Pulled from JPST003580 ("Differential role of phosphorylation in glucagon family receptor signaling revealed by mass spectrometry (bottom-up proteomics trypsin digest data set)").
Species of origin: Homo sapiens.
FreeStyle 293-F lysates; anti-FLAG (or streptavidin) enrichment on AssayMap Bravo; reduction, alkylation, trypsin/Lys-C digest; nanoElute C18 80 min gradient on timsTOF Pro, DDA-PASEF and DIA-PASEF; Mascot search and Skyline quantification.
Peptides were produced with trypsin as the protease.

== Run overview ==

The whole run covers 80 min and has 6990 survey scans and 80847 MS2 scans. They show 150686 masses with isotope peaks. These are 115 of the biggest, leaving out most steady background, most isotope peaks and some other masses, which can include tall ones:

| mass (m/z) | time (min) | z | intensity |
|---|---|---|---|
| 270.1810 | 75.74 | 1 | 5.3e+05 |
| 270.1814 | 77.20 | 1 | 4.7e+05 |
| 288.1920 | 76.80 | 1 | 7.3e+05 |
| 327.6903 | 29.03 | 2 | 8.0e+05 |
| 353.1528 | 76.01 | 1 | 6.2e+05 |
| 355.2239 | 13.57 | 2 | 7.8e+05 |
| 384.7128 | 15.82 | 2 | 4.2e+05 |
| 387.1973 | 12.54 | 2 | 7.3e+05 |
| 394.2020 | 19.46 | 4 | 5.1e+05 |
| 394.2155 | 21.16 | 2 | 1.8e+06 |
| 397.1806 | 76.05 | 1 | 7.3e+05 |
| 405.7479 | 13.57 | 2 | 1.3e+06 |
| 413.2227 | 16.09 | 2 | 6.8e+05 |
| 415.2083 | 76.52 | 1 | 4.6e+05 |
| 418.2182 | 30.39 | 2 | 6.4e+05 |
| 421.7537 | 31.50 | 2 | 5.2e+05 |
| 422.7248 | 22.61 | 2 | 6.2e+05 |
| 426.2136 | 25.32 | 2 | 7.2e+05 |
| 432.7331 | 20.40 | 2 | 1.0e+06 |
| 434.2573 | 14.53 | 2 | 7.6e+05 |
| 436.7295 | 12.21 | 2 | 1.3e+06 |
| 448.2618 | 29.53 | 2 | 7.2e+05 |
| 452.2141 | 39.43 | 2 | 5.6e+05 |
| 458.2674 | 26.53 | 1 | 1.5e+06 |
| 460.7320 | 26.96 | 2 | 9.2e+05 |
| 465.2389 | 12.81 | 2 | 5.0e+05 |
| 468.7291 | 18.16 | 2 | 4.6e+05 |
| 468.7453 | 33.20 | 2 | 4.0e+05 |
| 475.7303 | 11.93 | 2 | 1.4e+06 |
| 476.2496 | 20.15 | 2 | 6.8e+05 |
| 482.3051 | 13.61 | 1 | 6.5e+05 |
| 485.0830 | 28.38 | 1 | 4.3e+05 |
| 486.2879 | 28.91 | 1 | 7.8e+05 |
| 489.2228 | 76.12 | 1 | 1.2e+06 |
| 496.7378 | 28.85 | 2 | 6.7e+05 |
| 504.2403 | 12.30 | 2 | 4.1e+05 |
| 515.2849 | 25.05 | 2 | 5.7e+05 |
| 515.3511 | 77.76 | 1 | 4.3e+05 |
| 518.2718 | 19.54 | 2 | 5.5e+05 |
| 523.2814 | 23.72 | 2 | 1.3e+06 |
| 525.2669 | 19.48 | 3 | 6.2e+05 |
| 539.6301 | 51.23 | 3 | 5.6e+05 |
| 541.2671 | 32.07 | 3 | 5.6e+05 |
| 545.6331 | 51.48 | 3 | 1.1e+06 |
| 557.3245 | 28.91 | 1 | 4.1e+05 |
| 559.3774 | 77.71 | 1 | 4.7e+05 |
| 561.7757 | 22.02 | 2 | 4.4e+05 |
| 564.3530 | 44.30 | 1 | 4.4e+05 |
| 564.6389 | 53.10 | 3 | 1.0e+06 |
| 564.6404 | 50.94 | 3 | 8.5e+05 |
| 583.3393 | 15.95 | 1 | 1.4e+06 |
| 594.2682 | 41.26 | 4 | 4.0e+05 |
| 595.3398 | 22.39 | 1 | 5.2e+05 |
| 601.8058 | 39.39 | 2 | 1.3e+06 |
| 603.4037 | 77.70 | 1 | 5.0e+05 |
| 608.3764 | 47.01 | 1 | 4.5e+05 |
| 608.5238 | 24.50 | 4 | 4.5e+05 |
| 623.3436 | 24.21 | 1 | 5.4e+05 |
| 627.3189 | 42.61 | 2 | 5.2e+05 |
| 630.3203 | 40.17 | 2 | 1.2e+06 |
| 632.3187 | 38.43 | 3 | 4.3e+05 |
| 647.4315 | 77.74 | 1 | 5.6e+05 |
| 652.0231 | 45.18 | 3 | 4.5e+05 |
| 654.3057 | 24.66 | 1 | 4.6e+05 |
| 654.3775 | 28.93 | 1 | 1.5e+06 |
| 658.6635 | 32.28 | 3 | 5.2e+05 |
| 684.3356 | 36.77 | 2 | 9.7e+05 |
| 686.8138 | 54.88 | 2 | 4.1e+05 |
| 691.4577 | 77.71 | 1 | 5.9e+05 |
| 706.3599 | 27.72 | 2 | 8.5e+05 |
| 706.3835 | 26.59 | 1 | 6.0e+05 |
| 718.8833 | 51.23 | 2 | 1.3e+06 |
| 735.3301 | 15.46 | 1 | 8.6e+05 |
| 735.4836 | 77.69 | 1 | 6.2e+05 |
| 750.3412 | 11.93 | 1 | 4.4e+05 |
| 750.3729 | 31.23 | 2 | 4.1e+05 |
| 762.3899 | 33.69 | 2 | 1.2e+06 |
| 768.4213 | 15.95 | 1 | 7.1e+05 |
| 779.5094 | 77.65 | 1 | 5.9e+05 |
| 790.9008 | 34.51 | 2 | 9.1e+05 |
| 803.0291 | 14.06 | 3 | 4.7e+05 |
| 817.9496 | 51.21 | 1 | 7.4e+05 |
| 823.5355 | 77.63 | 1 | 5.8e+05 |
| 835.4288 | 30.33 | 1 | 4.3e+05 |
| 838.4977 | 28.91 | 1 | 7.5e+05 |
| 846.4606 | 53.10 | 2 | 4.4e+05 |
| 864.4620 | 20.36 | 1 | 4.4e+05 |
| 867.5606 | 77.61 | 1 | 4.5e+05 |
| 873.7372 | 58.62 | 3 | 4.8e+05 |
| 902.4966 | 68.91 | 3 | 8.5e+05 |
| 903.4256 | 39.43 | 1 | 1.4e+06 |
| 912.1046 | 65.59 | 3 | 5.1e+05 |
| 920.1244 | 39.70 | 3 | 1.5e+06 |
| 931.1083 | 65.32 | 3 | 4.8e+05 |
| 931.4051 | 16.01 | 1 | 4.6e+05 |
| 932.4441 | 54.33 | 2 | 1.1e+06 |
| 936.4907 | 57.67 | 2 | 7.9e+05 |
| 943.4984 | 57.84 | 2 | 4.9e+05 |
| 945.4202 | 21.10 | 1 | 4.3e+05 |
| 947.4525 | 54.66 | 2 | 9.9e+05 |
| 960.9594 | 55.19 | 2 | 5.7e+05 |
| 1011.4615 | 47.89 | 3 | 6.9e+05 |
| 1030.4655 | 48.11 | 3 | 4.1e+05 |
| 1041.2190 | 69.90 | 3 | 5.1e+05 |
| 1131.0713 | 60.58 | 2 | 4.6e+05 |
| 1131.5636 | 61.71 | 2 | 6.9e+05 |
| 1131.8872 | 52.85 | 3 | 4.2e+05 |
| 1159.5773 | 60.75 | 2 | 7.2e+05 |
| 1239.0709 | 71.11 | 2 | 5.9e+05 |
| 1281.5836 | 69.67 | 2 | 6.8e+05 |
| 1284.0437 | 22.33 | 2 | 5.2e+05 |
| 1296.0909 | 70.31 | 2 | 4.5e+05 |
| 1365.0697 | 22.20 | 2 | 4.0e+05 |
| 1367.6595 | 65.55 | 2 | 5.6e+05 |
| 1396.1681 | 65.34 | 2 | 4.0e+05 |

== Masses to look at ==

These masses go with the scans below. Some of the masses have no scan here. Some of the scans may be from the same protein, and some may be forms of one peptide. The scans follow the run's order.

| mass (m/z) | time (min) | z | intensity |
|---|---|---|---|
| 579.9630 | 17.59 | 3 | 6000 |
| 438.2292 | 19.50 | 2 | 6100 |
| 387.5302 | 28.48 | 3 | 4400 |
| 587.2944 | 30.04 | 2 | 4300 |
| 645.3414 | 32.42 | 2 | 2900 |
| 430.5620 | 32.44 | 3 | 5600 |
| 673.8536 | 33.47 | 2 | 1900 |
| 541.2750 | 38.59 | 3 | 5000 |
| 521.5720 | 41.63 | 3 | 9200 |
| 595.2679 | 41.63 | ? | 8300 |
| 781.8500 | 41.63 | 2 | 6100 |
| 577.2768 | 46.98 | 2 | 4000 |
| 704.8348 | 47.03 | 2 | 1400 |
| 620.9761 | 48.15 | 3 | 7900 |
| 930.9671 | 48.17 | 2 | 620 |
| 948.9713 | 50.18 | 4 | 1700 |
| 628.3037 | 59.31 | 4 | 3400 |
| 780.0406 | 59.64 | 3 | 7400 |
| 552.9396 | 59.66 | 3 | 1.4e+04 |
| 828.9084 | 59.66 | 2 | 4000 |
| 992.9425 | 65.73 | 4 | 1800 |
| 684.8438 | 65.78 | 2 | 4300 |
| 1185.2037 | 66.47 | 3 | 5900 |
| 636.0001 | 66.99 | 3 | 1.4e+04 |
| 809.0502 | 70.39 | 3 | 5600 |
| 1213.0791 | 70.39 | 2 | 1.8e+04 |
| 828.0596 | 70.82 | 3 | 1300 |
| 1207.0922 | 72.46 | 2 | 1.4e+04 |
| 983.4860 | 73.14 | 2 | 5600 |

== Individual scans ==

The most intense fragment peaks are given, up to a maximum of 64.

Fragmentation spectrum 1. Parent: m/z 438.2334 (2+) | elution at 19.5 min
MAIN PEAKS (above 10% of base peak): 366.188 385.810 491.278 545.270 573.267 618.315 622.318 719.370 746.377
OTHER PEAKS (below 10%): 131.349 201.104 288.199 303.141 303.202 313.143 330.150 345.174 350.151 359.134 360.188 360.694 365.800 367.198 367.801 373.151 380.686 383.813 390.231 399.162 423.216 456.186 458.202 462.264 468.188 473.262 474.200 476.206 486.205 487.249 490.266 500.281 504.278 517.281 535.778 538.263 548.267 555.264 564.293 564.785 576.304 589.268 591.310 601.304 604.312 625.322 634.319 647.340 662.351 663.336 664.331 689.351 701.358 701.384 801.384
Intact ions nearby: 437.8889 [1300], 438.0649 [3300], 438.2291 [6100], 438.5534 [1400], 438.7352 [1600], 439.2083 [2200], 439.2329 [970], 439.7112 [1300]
Suggested sequence: (+57.02)-VPMTSGVK - probable
Labelled peaks: 303.202 y3, 345.174 internal-TSGV, 360.188 y7++, 390.231 y4, 474.200 internal-PMTSG, 491.278 y5, 545.270 a5, 573.267 b5, 604.312 y6-H2O, 622.318 y6, 701.358 y7-H2O, 719.370 y7

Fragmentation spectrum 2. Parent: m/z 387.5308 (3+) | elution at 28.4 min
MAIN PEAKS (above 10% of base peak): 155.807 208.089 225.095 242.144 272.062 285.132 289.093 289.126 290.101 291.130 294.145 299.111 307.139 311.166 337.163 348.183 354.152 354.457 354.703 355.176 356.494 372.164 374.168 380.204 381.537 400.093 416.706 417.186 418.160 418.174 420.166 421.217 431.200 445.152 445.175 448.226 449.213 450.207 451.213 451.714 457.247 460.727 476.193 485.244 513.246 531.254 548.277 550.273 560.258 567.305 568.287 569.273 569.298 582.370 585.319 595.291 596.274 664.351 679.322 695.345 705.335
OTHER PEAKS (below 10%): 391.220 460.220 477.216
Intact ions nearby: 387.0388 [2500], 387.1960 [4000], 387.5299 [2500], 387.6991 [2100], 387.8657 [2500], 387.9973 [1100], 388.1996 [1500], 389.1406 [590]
Suggested sequence: QLSHFLQC(+57.02)K - secure
Labelled peaks: 225.095 internal-SH, 242.144 b2, 285.132 internal-HF, 289.093 internal-QC(+57.02), 307.139 y2, 311.166 b3-H2O, 348.183 y5++, 354.152 internal-SHF-H2O, 355.176 b6-NH3++, 372.164 internal-SHF, 416.706 y6++, 417.186 y3-H2O, 418.174 y3-NH3, 448.226 b4-H2O, 449.213 b4-NH3, 451.213 y7-H2O++, 451.714 y7-NH3++, 460.220 y7++, 485.244 internal-LSHF, 531.254 y4-NH3, 548.277 y4, 595.291 b5-H2O, 596.274 b5-NH3, 695.345 y5

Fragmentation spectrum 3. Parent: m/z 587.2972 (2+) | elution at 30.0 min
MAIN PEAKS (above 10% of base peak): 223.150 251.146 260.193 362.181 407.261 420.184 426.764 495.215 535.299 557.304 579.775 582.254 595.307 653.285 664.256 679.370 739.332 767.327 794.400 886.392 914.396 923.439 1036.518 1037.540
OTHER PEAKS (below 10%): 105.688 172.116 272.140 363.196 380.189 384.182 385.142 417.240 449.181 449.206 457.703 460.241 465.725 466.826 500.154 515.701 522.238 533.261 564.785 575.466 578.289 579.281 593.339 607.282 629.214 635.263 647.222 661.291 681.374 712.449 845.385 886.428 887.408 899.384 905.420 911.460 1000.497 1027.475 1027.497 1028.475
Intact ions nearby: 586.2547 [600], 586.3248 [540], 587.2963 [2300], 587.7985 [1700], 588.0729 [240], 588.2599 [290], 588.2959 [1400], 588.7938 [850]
Suggested sequence: HLEDSANFIK - secure
Labelled peaks: 223.150 a2, 251.146 b2, 260.193 y2, 362.181 b3-H2O, 380.189 b3, 407.261 y3, 420.184 internal-SANF, 449.181 b8-NH3++, 457.703 b8++, 495.215 b4, 578.289 p-H2O++, 582.254 b5, 635.263 b6-H2O, 653.285 b6, 679.370 y6, 739.332 a7, 767.327 b7, 794.400 y7, 886.392 a8, 905.420 y8-H2O, 914.396 b8, 923.439 y8, 1027.475 b9, 1036.518 y9

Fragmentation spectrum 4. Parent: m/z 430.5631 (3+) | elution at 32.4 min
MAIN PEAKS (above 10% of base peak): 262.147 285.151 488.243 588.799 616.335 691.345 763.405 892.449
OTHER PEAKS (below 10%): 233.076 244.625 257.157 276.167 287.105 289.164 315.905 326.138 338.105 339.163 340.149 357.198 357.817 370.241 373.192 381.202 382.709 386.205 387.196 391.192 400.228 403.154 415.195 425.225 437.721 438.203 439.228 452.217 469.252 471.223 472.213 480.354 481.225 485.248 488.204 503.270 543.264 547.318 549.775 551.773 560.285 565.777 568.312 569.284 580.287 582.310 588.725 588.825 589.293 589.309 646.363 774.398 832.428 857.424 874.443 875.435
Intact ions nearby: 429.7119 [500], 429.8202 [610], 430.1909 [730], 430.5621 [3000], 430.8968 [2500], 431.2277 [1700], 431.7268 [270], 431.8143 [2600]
Suggested sequence: LGNIEFKPESR - secure
Labelled peaks: 244.625 y4++, 257.157 a3, 262.147 y2, 276.167 internal-FK, 285.151 b3, 391.192 y3, 437.721 y7-H2O++, 471.223 y4-NH3, 488.243 y4, 503.270 y8++, 549.775 b10-NH3++, 551.773 y9-NH3++, 560.285 y9++, 580.287 y10-NH3++, 588.799 y10++, 616.335 y5, 763.405 y6, 874.443 y7-H2O, 875.435 y7-NH3, 892.449 y7

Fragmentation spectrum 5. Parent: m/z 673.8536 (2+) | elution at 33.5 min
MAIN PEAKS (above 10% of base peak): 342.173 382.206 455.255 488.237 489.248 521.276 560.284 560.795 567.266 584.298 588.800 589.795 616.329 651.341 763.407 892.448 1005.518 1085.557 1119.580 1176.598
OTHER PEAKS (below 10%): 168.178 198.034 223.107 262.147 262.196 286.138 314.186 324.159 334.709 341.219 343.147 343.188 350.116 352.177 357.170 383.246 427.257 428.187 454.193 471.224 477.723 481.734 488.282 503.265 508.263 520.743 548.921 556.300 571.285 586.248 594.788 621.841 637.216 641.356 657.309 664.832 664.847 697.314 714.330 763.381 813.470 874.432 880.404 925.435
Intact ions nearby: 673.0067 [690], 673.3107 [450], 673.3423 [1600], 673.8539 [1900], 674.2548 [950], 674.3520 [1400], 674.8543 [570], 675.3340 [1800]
Relative to scan 4, the neutral mass is about 57.03 Da heavier. The peaks in common include scan 4's y2, y4, y5, y6, y7, y8++, y9++ and y10++. Shifted by that mass: scan 4's b3 to 342.173.
Suggested sequence: (+57.02)-LGNIEFKPESR - probable
Labelled peaks: 262.147 y2, 314.186 a3, 324.159 b3-H2O, 342.173 b3, 357.170 internal-NIE, 382.206 y6++, 455.255 b4, 471.224 y4-NH3, 488.237 y4, 503.265 y8++, 556.300 a5, 560.284 y9++, 567.266 b5-NH3, 584.298 b5, 588.800 y10++, 616.329 y5, 664.847 p-H2O++, 714.330 b6-NH3, 763.407 y6, 874.432 y7-H2O, 892.448 y7, 1005.518 y8, 1085.557 b9, 1119.580 y9, 1176.598 y10

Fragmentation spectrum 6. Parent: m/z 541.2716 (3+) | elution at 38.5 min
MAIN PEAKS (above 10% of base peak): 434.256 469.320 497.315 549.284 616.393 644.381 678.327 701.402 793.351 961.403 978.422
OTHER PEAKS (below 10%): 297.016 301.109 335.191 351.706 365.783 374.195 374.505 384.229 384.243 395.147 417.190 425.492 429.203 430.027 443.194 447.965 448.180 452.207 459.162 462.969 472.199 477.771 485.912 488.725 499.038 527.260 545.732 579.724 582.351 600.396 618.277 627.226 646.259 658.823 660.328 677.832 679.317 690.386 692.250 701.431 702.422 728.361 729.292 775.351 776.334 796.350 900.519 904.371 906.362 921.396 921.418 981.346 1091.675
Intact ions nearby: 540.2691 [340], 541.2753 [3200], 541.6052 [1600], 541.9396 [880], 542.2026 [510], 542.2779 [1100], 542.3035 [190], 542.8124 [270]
Suggested sequence: (+57.02)-RIGIFGQDEDVTSK - favoured
Labelled peaks: 301.109 internal-GQD, 335.191 y3, 384.229 b3, 434.256 y4, 448.180 internal-FGQD, 452.207 y8-H2O++, 469.320 a4, 497.315 b4, 549.284 y5, 644.381 b5, 678.327 y6, 701.402 b6, 775.351 y7-H2O, 776.334 y7-NH3, 793.351 y7, 904.371 y8-NH3, 921.418 y8, 961.403 y9-NH3, 978.422 y9

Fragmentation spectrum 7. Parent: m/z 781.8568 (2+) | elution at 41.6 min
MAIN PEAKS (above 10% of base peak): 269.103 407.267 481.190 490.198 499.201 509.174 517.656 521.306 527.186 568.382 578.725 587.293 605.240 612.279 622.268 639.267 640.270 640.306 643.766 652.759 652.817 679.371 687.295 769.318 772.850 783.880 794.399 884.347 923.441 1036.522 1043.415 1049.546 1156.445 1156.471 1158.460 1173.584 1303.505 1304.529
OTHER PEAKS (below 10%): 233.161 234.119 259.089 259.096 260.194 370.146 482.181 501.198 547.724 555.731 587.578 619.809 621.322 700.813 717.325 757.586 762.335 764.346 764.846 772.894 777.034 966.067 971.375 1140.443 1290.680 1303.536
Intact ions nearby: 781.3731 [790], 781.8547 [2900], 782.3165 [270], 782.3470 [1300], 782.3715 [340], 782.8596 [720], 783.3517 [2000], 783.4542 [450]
Relative to scan 3, this peptide measures about 389.12 Da heavier. The peaks in common include that scan's y2, y3, y6, y7, y8 and y9. Shifted by that mass: scan 3's b2 to 640.270 (b5 here), b3 to 769.318 (b6 here), b4 to 884.347 (b7 here), b5 to 971.375 (b8 here), b7 to 1156.445 (b10 here).
Suggested sequence: EEMHLEDSANFIK - secure
Labelled peaks: 259.089 b2, 260.194 y2, 269.103 internal-MH, 407.267 y3, 509.174 b4-H2O, 521.306 y4, 527.186 b4, 578.725 b10++, 587.293 y10++, 612.279 a5, 622.268 b5-H2O, 640.270 b5, 652.817 y11++, 679.371 y6, 717.325 y12++, 769.318 b6, 772.850 p-H2O++, 794.399 y7, 884.347 b7, 923.441 y8, 971.375 b8, 1036.522 y9, 1156.445 b10, 1173.584 y10, 1303.536 b11

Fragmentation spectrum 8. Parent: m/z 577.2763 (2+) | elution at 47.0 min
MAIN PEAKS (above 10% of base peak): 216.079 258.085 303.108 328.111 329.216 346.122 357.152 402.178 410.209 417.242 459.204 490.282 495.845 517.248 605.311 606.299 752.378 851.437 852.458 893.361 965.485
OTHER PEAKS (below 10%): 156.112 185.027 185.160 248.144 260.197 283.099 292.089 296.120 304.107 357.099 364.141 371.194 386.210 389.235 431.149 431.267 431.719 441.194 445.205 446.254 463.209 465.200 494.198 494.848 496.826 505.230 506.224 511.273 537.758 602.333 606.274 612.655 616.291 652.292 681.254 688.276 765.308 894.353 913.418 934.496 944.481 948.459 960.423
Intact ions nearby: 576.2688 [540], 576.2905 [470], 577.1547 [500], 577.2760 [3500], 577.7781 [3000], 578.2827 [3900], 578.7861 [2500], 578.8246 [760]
Suggested sequence: (+57.02)-MNVFDTELK - probable
Labelled peaks: 260.197 y2, 303.108 b2, 328.111 internal-DTE-H2O, 346.122 internal-DTE, 389.235 y3, 402.178 b3, 459.204 internal-DTEL, 490.282 y4, 605.311 y5, 752.378 y6, 765.308 b6, 851.437 y7, 894.353 b7, 948.459 y8-NH3, 965.485 y8

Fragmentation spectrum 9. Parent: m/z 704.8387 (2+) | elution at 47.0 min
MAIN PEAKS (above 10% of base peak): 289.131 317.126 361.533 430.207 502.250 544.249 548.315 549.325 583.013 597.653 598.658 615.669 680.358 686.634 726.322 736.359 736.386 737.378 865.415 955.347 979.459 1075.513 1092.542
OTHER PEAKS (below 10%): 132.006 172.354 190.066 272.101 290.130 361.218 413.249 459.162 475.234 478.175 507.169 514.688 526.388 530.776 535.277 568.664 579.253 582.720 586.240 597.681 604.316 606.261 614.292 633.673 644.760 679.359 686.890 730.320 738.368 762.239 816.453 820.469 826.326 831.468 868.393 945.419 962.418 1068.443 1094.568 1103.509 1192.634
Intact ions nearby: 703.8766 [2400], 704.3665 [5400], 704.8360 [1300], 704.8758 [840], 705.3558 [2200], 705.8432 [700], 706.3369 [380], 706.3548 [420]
Suggested sequence: (+57.02)-C(+57.02)VLNEGMPIYR - favoured
Labelled peaks: 190.066 a1, 289.131 a2, 317.126 b2, 430.207 b3, 544.249 b4, 548.315 y4, 679.359 y5, 730.320 b6, 736.386 y6, 865.415 y7, 962.418 y8-NH3, 979.459 y8, 1075.513 y9-NH3, 1092.542 y9

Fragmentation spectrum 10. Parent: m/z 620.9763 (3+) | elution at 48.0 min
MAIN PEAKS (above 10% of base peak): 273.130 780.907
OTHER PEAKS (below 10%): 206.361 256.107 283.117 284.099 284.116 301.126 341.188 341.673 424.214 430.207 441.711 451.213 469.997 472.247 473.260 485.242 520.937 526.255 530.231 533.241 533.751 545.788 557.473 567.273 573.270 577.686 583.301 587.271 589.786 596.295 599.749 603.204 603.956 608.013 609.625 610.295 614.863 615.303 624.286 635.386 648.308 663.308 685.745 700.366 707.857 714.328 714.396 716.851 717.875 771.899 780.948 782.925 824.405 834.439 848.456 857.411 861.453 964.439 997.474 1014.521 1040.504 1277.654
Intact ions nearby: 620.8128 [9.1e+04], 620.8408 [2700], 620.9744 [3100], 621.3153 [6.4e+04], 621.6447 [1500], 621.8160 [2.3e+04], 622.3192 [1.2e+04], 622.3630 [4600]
Suggested sequence: NWPSRPYLFLDSTHK - probable
Labelled peaks: 273.130 a2, 283.117 b2-H2O, 284.099 b2-NH3, 301.126 b2, 341.188 internal-PSR, 341.673 y6-H2O++, 424.214 y7++, 451.213 b7++, 472.247 y4, 520.937 y13+++, 587.271 y5, 615.303 p-NH3+++, 624.286 b5-NH3, 700.366 y6, 771.899 y13-H2O++, 780.907 y13++, 997.474 b8-NH3, 1014.521 b8

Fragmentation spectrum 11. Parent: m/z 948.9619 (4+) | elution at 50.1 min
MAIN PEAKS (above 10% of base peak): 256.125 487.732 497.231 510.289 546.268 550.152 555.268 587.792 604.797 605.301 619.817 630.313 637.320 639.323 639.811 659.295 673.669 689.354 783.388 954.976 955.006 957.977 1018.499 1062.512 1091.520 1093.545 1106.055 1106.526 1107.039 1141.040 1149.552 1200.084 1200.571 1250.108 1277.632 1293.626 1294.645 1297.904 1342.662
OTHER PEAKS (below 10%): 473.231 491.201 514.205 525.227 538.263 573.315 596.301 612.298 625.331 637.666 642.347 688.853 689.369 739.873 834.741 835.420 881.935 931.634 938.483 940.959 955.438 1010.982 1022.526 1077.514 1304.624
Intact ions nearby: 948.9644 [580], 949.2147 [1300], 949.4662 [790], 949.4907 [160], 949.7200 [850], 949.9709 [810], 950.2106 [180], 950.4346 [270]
Suggested sequence: QSSGLYSLSSVVSVTSSSQPVTC(+57.02)NVAH(+57.02)PATNTKVDK - outside chance; QSSGLYSLSSVVSVTSSSQPVTC(+57.02)NVAHPATNTKVD(+57.02)K - outside chance
Labelled peaks (best match): 473.231 b5, 573.315 y5-NH3, 619.817 y11++, 954.976 y17++, 1062.512 y19++, 1091.520 b11-H2O, 1106.055 y20++, 1141.040 y21-NH3++, 1149.552 y21++, 1200.084 y22++, 1277.632 b13-H2O, 1342.662 y25++

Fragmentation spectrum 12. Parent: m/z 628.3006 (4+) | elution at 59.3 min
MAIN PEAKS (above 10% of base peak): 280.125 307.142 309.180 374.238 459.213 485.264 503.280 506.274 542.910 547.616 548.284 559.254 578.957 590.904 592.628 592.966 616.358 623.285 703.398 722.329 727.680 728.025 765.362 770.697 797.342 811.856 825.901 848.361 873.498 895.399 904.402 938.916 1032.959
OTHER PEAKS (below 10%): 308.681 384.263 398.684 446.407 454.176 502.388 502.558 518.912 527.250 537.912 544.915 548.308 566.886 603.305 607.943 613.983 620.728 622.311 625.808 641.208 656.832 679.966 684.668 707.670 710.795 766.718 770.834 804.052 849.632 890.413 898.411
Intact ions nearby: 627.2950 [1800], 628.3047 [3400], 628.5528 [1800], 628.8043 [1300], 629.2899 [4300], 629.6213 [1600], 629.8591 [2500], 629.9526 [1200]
Suggested sequence: TVEEVLGHFGVNESTGLSLEQVK, carrying a calcium ion in place of two protons (+37.947 Da) at an undetermined site - uncertain
Labelled peaks: 308.681 y5++, 374.238 y3, 459.213 b4, 485.264 y4-H2O, 503.280 y4, 616.358 y5, 684.668 y19+++, 703.398 y6, 727.680 y20+++, 770.697 y21+++, 873.498 y8, 895.399 b17-H2O++, 904.402 b17++, 938.916 b18-H2O++

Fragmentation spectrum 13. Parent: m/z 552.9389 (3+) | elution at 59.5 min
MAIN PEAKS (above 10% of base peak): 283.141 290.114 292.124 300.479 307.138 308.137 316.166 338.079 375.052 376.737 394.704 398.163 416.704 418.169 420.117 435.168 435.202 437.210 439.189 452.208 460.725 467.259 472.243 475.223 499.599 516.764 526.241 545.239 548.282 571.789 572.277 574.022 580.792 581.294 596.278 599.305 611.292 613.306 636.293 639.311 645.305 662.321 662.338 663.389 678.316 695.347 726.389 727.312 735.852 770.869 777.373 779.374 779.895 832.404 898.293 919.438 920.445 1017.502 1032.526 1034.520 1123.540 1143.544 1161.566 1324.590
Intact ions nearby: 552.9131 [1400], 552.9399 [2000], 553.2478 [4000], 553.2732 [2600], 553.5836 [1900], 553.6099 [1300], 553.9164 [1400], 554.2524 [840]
Compared with scan 2, the neutral mass is about 496.22 Da heavier. The peaks in common include scan 2's y2, y4, y5 and y6++.
Suggested sequence: VSFYQLSHFLQC(+57.02)K - secure
Labelled peaks: 290.114 y2-NH3, 292.124 internal-YQ, 307.138 y2, 316.166 b3-H2O, 416.704 y6++, 418.169 y3-NH3, 435.202 y3, 516.764 y8++, 548.282 y4, 571.789 y9-H2O++, 572.277 y9-NH3++, 580.792 y9++, 662.321 y10++, 678.316 y5-NH3, 695.347 y5, 735.852 y11++, 770.869 y12-NH3++, 779.374 y12++, 832.404 y6, 919.438 y7, 1032.526 y8, 1143.544 y9-NH3

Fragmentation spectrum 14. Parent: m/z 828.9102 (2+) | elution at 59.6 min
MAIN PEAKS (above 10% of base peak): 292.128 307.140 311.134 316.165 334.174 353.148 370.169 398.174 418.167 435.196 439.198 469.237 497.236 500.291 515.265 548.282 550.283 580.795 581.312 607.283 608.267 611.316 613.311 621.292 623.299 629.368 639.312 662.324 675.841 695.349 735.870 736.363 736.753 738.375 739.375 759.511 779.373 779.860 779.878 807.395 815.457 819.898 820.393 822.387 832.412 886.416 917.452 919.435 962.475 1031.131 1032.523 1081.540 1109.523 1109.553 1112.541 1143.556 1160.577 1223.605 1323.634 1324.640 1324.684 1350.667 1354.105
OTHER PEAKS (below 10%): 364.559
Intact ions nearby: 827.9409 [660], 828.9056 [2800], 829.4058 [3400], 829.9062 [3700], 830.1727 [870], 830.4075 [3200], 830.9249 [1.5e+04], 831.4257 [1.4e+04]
The same neutral mass as scan 13, in a different charge state and at about the same time. The peaks in common include that scan's y4, y5, y6, y7, y8, y9++, y10++ and y12++.
Suggested sequence: VSFYQLSHFLQC(+57.02)K - secure
Labelled peaks: 292.128 internal-YQ, 307.140 y2, 311.134 internal-FY, 316.165 b3-H2O, 334.174 b3, 418.167 y3-NH3, 435.196 y3, 469.237 a4, 497.236 b4, 548.282 y4, 580.795 y9++, 607.283 b5-H2O, 608.267 b5-NH3, 662.324 y10++, 675.841 b11++, 695.349 y5, 738.375 b6, 779.373 y12++, 779.878 y12++ isotope, 807.395 b7-H2O, 819.898 p-H2O++, 820.393 p-NH3++, 832.412 y6, 919.435 y7, 962.475 b8, 1032.523 y8, 1081.540 a9, 1109.523 b9, 1143.556 y9-NH3, 1160.577 y9, 1323.634 y10, 1324.640 y10 isotope, 1350.667 b11

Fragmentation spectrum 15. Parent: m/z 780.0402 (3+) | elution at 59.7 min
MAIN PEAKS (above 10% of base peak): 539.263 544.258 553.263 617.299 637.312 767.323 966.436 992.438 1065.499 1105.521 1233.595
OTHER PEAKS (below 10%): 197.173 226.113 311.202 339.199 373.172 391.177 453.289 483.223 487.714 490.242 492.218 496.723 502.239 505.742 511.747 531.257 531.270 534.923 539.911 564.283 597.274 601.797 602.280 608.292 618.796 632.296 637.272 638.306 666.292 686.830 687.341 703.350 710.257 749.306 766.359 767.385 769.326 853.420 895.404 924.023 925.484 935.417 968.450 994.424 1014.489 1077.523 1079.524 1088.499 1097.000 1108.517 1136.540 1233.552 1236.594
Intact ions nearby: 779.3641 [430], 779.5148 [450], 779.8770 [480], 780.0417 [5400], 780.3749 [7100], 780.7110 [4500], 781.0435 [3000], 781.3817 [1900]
Suggested sequence: unknown

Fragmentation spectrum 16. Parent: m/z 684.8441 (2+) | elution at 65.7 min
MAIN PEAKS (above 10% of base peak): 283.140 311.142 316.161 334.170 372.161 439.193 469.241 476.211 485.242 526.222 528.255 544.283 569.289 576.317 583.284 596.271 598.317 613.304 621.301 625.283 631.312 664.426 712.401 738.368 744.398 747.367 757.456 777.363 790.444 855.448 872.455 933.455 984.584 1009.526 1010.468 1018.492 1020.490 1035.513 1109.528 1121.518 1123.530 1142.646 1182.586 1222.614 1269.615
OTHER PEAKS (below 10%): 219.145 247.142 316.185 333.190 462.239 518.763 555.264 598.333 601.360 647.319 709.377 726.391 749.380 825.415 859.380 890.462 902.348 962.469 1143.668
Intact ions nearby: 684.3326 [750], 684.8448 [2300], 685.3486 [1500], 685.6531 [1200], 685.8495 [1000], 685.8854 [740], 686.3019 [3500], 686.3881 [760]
Relative to scan 13, the neutral mass is about 288.12 Da lighter. Shifted by that mass: scan 13's y6 to 544.283 (y4 here), y7 to 631.312 (y5 here), y8 to 744.398 (y6 here).
Suggested sequence: VSFYQLSHFLQ - secure
Labelled peaks: 316.161 y5++, 334.170 b3, 372.161 internal-SHF, 439.193 internal-FYQ, 526.222 internal-SFYQ, 544.283 y4, 555.264 b9++, 583.284 y9-NH3++, 613.304 y5-H2O, 625.283 b5, 631.312 y5, 726.391 y6-H2O, 738.368 b6, 744.398 y6, 825.415 b7, 872.455 y7, 962.469 b8, 1018.492 y8-NH3, 1035.513 y8, 1109.528 b9, 1182.586 y9, 1222.614 b10, 1269.615 y10

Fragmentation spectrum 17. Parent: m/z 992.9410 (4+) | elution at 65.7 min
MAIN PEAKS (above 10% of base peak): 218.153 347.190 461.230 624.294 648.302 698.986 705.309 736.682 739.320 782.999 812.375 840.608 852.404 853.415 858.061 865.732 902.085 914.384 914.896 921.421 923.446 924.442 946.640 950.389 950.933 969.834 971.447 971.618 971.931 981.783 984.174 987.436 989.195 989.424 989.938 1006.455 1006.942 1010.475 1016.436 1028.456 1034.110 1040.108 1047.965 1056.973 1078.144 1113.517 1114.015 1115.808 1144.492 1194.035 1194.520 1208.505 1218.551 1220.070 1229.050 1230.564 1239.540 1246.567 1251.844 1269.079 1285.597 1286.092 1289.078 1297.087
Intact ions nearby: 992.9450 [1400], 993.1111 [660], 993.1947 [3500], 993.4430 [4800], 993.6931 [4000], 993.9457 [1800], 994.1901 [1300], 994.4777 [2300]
Suggested sequence: unidentified

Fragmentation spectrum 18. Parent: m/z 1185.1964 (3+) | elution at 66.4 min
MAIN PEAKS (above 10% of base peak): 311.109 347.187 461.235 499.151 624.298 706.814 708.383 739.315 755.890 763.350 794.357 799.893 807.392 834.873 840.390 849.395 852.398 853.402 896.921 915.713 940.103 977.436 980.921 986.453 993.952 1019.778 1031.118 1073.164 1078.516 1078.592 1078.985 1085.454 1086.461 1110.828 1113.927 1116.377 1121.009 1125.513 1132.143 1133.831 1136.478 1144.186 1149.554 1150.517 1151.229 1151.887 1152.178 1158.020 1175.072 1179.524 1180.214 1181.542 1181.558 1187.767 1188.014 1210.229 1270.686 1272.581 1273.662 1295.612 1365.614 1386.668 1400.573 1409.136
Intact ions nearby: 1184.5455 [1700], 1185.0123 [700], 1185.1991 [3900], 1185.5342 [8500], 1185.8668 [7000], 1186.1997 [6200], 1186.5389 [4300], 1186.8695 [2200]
Suggested sequence: PVNC(+57.02)HQYDGLVELATIC(+57.02)ALC(+57.02)NDSALDYNEAK - probable
Labelled peaks: 347.187 y3, 461.235 y4, 624.298 y5, 706.814 b12++, 739.315 y6, 763.350 b13++, 840.390 b15-H2O++, 849.395 b15++, 852.398 y7, 853.402 y7 isotope, 896.921 b16-H2O++, 977.436 b17-NH3++, 1125.513 y10, 1158.020 b20++, 1179.524 p-NH3+++, 1272.581 b22++

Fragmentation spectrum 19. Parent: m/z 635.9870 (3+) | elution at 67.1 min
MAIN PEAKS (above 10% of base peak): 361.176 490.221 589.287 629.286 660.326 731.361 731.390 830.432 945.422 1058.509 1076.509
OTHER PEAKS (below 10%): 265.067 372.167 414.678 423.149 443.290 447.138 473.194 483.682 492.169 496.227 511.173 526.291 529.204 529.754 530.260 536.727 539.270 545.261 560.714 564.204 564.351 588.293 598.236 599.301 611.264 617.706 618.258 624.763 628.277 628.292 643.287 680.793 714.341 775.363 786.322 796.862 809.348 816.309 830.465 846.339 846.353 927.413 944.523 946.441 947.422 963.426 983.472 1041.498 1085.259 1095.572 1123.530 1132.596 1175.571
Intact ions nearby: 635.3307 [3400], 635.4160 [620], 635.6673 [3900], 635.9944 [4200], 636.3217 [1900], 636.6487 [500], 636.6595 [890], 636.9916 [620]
Suggested sequence: VLADDNFSTIVAAVEEGR - secure
Labelled peaks: 361.176 y3, 473.194 y4-NH3, 490.221 y4, 492.169 internal-DDNF, 496.227 b5-H2O, 589.287 y5, 611.264 b6-NH3, 628.292 b6, 643.287 y6-NH3, 660.326 y6, 714.341 y7-NH3, 731.361 y7, 775.363 b7, 830.432 y8, 945.422 b9-H2O, 963.426 b9, 1058.509 b10-H2O, 1076.509 b10, 1175.571 b11

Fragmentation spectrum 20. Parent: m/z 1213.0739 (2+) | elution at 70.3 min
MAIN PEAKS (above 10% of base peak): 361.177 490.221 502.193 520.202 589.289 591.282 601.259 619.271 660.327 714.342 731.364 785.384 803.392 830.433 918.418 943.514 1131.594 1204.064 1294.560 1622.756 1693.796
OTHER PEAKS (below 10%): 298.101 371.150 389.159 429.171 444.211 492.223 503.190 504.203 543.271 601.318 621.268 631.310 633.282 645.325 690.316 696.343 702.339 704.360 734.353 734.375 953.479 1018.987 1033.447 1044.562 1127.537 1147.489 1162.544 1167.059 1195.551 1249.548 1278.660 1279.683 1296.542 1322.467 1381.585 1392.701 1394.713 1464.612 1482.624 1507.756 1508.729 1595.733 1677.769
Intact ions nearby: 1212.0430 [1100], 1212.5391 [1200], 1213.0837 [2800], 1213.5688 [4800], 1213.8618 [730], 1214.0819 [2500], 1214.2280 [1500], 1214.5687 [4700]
Compared with scan 19, the neutral mass is about 519.19 Da heavier. Shared peaks include scan 19's y3, y4, y5, y6, y7 and y8. Shifted by that mass: that scan's b6 to 1147.489 (b11 here), b7 to 1294.560 (b12 here), b9 to 1482.624 (b14 here), b10 to 1595.733 (b15 here).
Suggested sequence: TASEMVLADDNFSTIVAAVEEGR - secure
Labelled peaks: 361.177 y3, 371.150 b4-H2O, 389.159 b4, 490.221 y4, 502.193 b5-H2O, 520.202 b5, 589.289 y5, 601.259 b6-H2O, 619.271 b6, 660.327 y6, 714.342 b7-H2O, 731.364 y7, 785.384 b8-H2O, 803.392 b8, 830.433 y8, 918.418 b9, 943.514 y9, 953.479 y18++, 1018.987 y19++, 1033.447 b10, 1044.562 y10, 1131.594 y11, 1147.489 b11, 1162.544 y22++, 1204.064 p-H2O++, 1278.660 y12, 1294.560 b12, 1381.585 b13, 1392.701 y13, 1464.612 b14-H2O, 1482.624 b14, 1595.733 b15, 1622.756 y15, 1677.769 b16-NH3, 1693.796 y16

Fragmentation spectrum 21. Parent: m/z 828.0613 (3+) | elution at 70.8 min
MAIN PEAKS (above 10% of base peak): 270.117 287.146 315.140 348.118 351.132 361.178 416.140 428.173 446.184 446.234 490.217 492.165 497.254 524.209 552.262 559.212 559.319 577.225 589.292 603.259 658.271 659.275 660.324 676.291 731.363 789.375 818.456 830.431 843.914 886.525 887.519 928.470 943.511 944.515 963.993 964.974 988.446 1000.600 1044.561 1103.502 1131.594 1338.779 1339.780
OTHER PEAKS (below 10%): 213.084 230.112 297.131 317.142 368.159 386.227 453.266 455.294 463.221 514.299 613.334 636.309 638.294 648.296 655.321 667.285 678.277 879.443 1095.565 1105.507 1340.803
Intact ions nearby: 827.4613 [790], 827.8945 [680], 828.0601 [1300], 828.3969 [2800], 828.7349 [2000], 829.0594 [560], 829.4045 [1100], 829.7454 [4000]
Against scan 20, this peptide measures about 57.03 Da heavier. The peaks in common include scan 20's y4, y5, y6, y7, y8, y9, y10 and y11. Moved by the same mass: that scan's b4 to 446.184, b5 to 577.225, b6 to 676.291.
Suggested sequence: (+57.02)-TASEMVLADDNFSTIVAAVEEGR - favoured
Labelled peaks: 230.112 b2, 317.142 b3, 348.118 internal-SEM, 361.178 y3, 416.140 internal-ADDN, 428.173 b4-H2O, 446.184 b4, 490.217 y4, 559.212 b5-H2O, 577.225 b5, 589.292 y5, 648.296 a6, 660.324 y6, 676.291 b6, 731.363 y7, 789.375 b7, 830.431 y8, 943.511 y9, 944.515 y9 isotope, 1044.561 y10, 1131.594 y11

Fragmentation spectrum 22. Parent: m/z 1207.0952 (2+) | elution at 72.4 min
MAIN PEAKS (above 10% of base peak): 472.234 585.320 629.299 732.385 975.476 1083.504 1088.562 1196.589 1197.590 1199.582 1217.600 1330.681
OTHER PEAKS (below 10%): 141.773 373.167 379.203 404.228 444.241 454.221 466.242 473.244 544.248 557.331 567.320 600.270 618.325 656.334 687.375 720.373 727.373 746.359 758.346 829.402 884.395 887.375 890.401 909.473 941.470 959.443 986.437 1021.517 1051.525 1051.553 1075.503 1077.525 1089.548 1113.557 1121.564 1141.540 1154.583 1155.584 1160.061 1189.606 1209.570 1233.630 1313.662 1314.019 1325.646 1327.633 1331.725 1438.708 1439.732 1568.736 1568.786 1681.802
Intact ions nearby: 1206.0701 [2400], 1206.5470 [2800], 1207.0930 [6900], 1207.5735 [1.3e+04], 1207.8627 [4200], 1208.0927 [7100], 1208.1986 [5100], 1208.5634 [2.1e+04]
Suggested sequence: SGVEVLFNELEIPVEEYSFGR - secure
Labelled peaks: 373.167 b4, 379.203 y3, 444.241 a5, 454.221 b5-H2O, 466.242 y4, 472.234 b5, 567.320 b6-H2O, 585.320 b6, 629.299 y5, 732.385 b7, 758.346 y6, 829.402 b8-NH3, 887.375 y7, 975.476 b9, 986.437 y8, 1083.504 y9, 1088.562 b10, 1154.583 y20-H2O++, 1189.606 a11, 1196.589 y10, 1197.590 y10 isotope, 1199.582 b11-H2O, 1217.600 b11, 1313.662 b12-NH3, 1325.646 y11, 1330.681 b12, 1438.708 y12, 1681.802 y14

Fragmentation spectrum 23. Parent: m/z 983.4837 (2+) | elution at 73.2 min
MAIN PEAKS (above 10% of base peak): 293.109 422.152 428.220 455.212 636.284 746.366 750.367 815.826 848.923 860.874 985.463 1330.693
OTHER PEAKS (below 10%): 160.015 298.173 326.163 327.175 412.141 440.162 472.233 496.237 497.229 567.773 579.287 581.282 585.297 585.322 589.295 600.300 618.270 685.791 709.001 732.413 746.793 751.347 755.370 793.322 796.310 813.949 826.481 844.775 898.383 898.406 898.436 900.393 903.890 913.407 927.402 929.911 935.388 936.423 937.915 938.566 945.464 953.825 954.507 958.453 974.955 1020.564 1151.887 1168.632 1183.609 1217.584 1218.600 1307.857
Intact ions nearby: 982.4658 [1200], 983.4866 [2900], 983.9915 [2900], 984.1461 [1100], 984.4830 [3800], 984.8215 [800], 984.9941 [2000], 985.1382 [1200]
Relative to scan 22, this peptide measures about 447.22 Da lighter. Recurring here: that scan's b5, b6, b11 and b12. Moved by the same mass: scan 22's y7 to 440.162 (y3 here), y9 to 636.284 (y5 here).
Suggested sequence: SGVEVLFNELEIPVEEY - probable
Labelled peaks: 293.109 y2-H2O, 422.152 y3-H2O, 440.162 y3, 455.212 internal-PVEE, 472.233 b5, 585.322 b6, 618.270 y5-H2O, 636.284 y5, 958.453 b9-NH3, 974.955 p-NH3++, 1217.584 b11, 1330.693 b12

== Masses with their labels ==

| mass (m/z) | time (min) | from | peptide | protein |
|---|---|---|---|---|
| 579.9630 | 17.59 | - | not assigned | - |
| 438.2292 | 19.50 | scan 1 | (+57.02)-VPMTSGVK | ATP2A2 |
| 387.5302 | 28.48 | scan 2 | QLSHFLQC(+57.02)K | ATP2A2 |
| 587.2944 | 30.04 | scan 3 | HLEDSANFIK | ATP2A2 |
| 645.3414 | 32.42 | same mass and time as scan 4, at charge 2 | LGNIEFKPESR | MYO1B |
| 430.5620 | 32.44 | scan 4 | LGNIEFKPESR | MYO1B |
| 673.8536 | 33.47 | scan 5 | (+57.02)-LGNIEFKPESR | MYO1B |
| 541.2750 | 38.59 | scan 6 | (+57.02)-RIGIFGQDEDVTSK (uncertain) | ATP2A2, if the peptide is right |
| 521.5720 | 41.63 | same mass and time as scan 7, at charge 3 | EEMHLEDSANFIK | ATP2A2 |
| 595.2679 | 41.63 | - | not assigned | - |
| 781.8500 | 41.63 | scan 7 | EEMHLEDSANFIK | ATP2A2 |
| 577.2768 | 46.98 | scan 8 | (+57.02)-MNVFDTELK | ATP2A2 |
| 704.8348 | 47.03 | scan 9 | (+57.02)-C(+57.02)VLNEGMPIYR (uncertain) | DNAJA1, if the peptide is right |
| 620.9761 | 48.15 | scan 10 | NWPSRPYLFLDSTHK | MYO1B |
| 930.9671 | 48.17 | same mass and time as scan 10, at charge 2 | NWPSRPYLFLDSTHK | MYO1B |
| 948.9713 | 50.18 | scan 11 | QSSGLYSLSSVVSVTSSSQPVTC(+57.02)NVAH(+57.02)PATNTKVDK (only a guess) | - |
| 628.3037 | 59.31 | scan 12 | TVEEVLGHFGVNESTGLSLEQVK with a calcium ion in place of two protons (+37.947 Da); the site is not settled (only a guess) | ATP2A2, if the peptide is right |
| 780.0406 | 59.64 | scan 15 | not assigned | - |
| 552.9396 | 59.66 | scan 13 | VSFYQLSHFLQC(+57.02)K | ATP2A2 |
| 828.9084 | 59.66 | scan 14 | VSFYQLSHFLQC(+57.02)K | ATP2A2 |
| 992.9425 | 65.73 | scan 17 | not assigned | - |
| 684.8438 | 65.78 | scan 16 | VSFYQLSHFLQ | ATP2A2 |
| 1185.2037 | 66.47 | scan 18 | PVNC(+57.02)HQYDGLVELATIC(+57.02)ALC(+57.02)NDSALDYNEAK | ATP2A2 |
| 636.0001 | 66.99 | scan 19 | VLADDNFSTIVAAVEEGR | ATP2A2 (or a close relative) |
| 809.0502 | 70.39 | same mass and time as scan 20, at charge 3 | TASEMVLADDNFSTIVAAVEEGR | ATP2A2 (or a close relative) |
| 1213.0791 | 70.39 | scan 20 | TASEMVLADDNFSTIVAAVEEGR | ATP2A2 (or a close relative) |
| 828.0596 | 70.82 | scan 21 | (+57.02)-TASEMVLADDNFSTIVAAVEEGR (uncertain) | ATP2A2 (or a close relative), if the peptide is right |
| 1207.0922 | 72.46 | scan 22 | SGVEVLFNELEIPVEEYSFGR | MYO1B |
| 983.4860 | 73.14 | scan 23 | SGVEVLFNELEIPVEEY | MYO1B |

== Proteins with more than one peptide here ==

- Scans 1, 2, 3, 7, 8, 13, 14, 16, 18, 19 and 20: 10 peptides of Sarcoplasmic/endoplasmic reticulum calcium ATPase 2 (ATP2A2, P16615). These scans cover residues 401-431, 452-460, 534-541, 573-585, 728-750 and 864-876 of its 1042 residues. 2 of the peptides could also come from a close relative. Scans 6, 12 and 21 may belong here too.
- Scans 4, 5, 10, 22 and 23: 4 peptides of Unconventional myosin-Ib (MYO1B, O43795). These scans cover residues 281-291, 662-682 and 898-912 of its 1136 residues.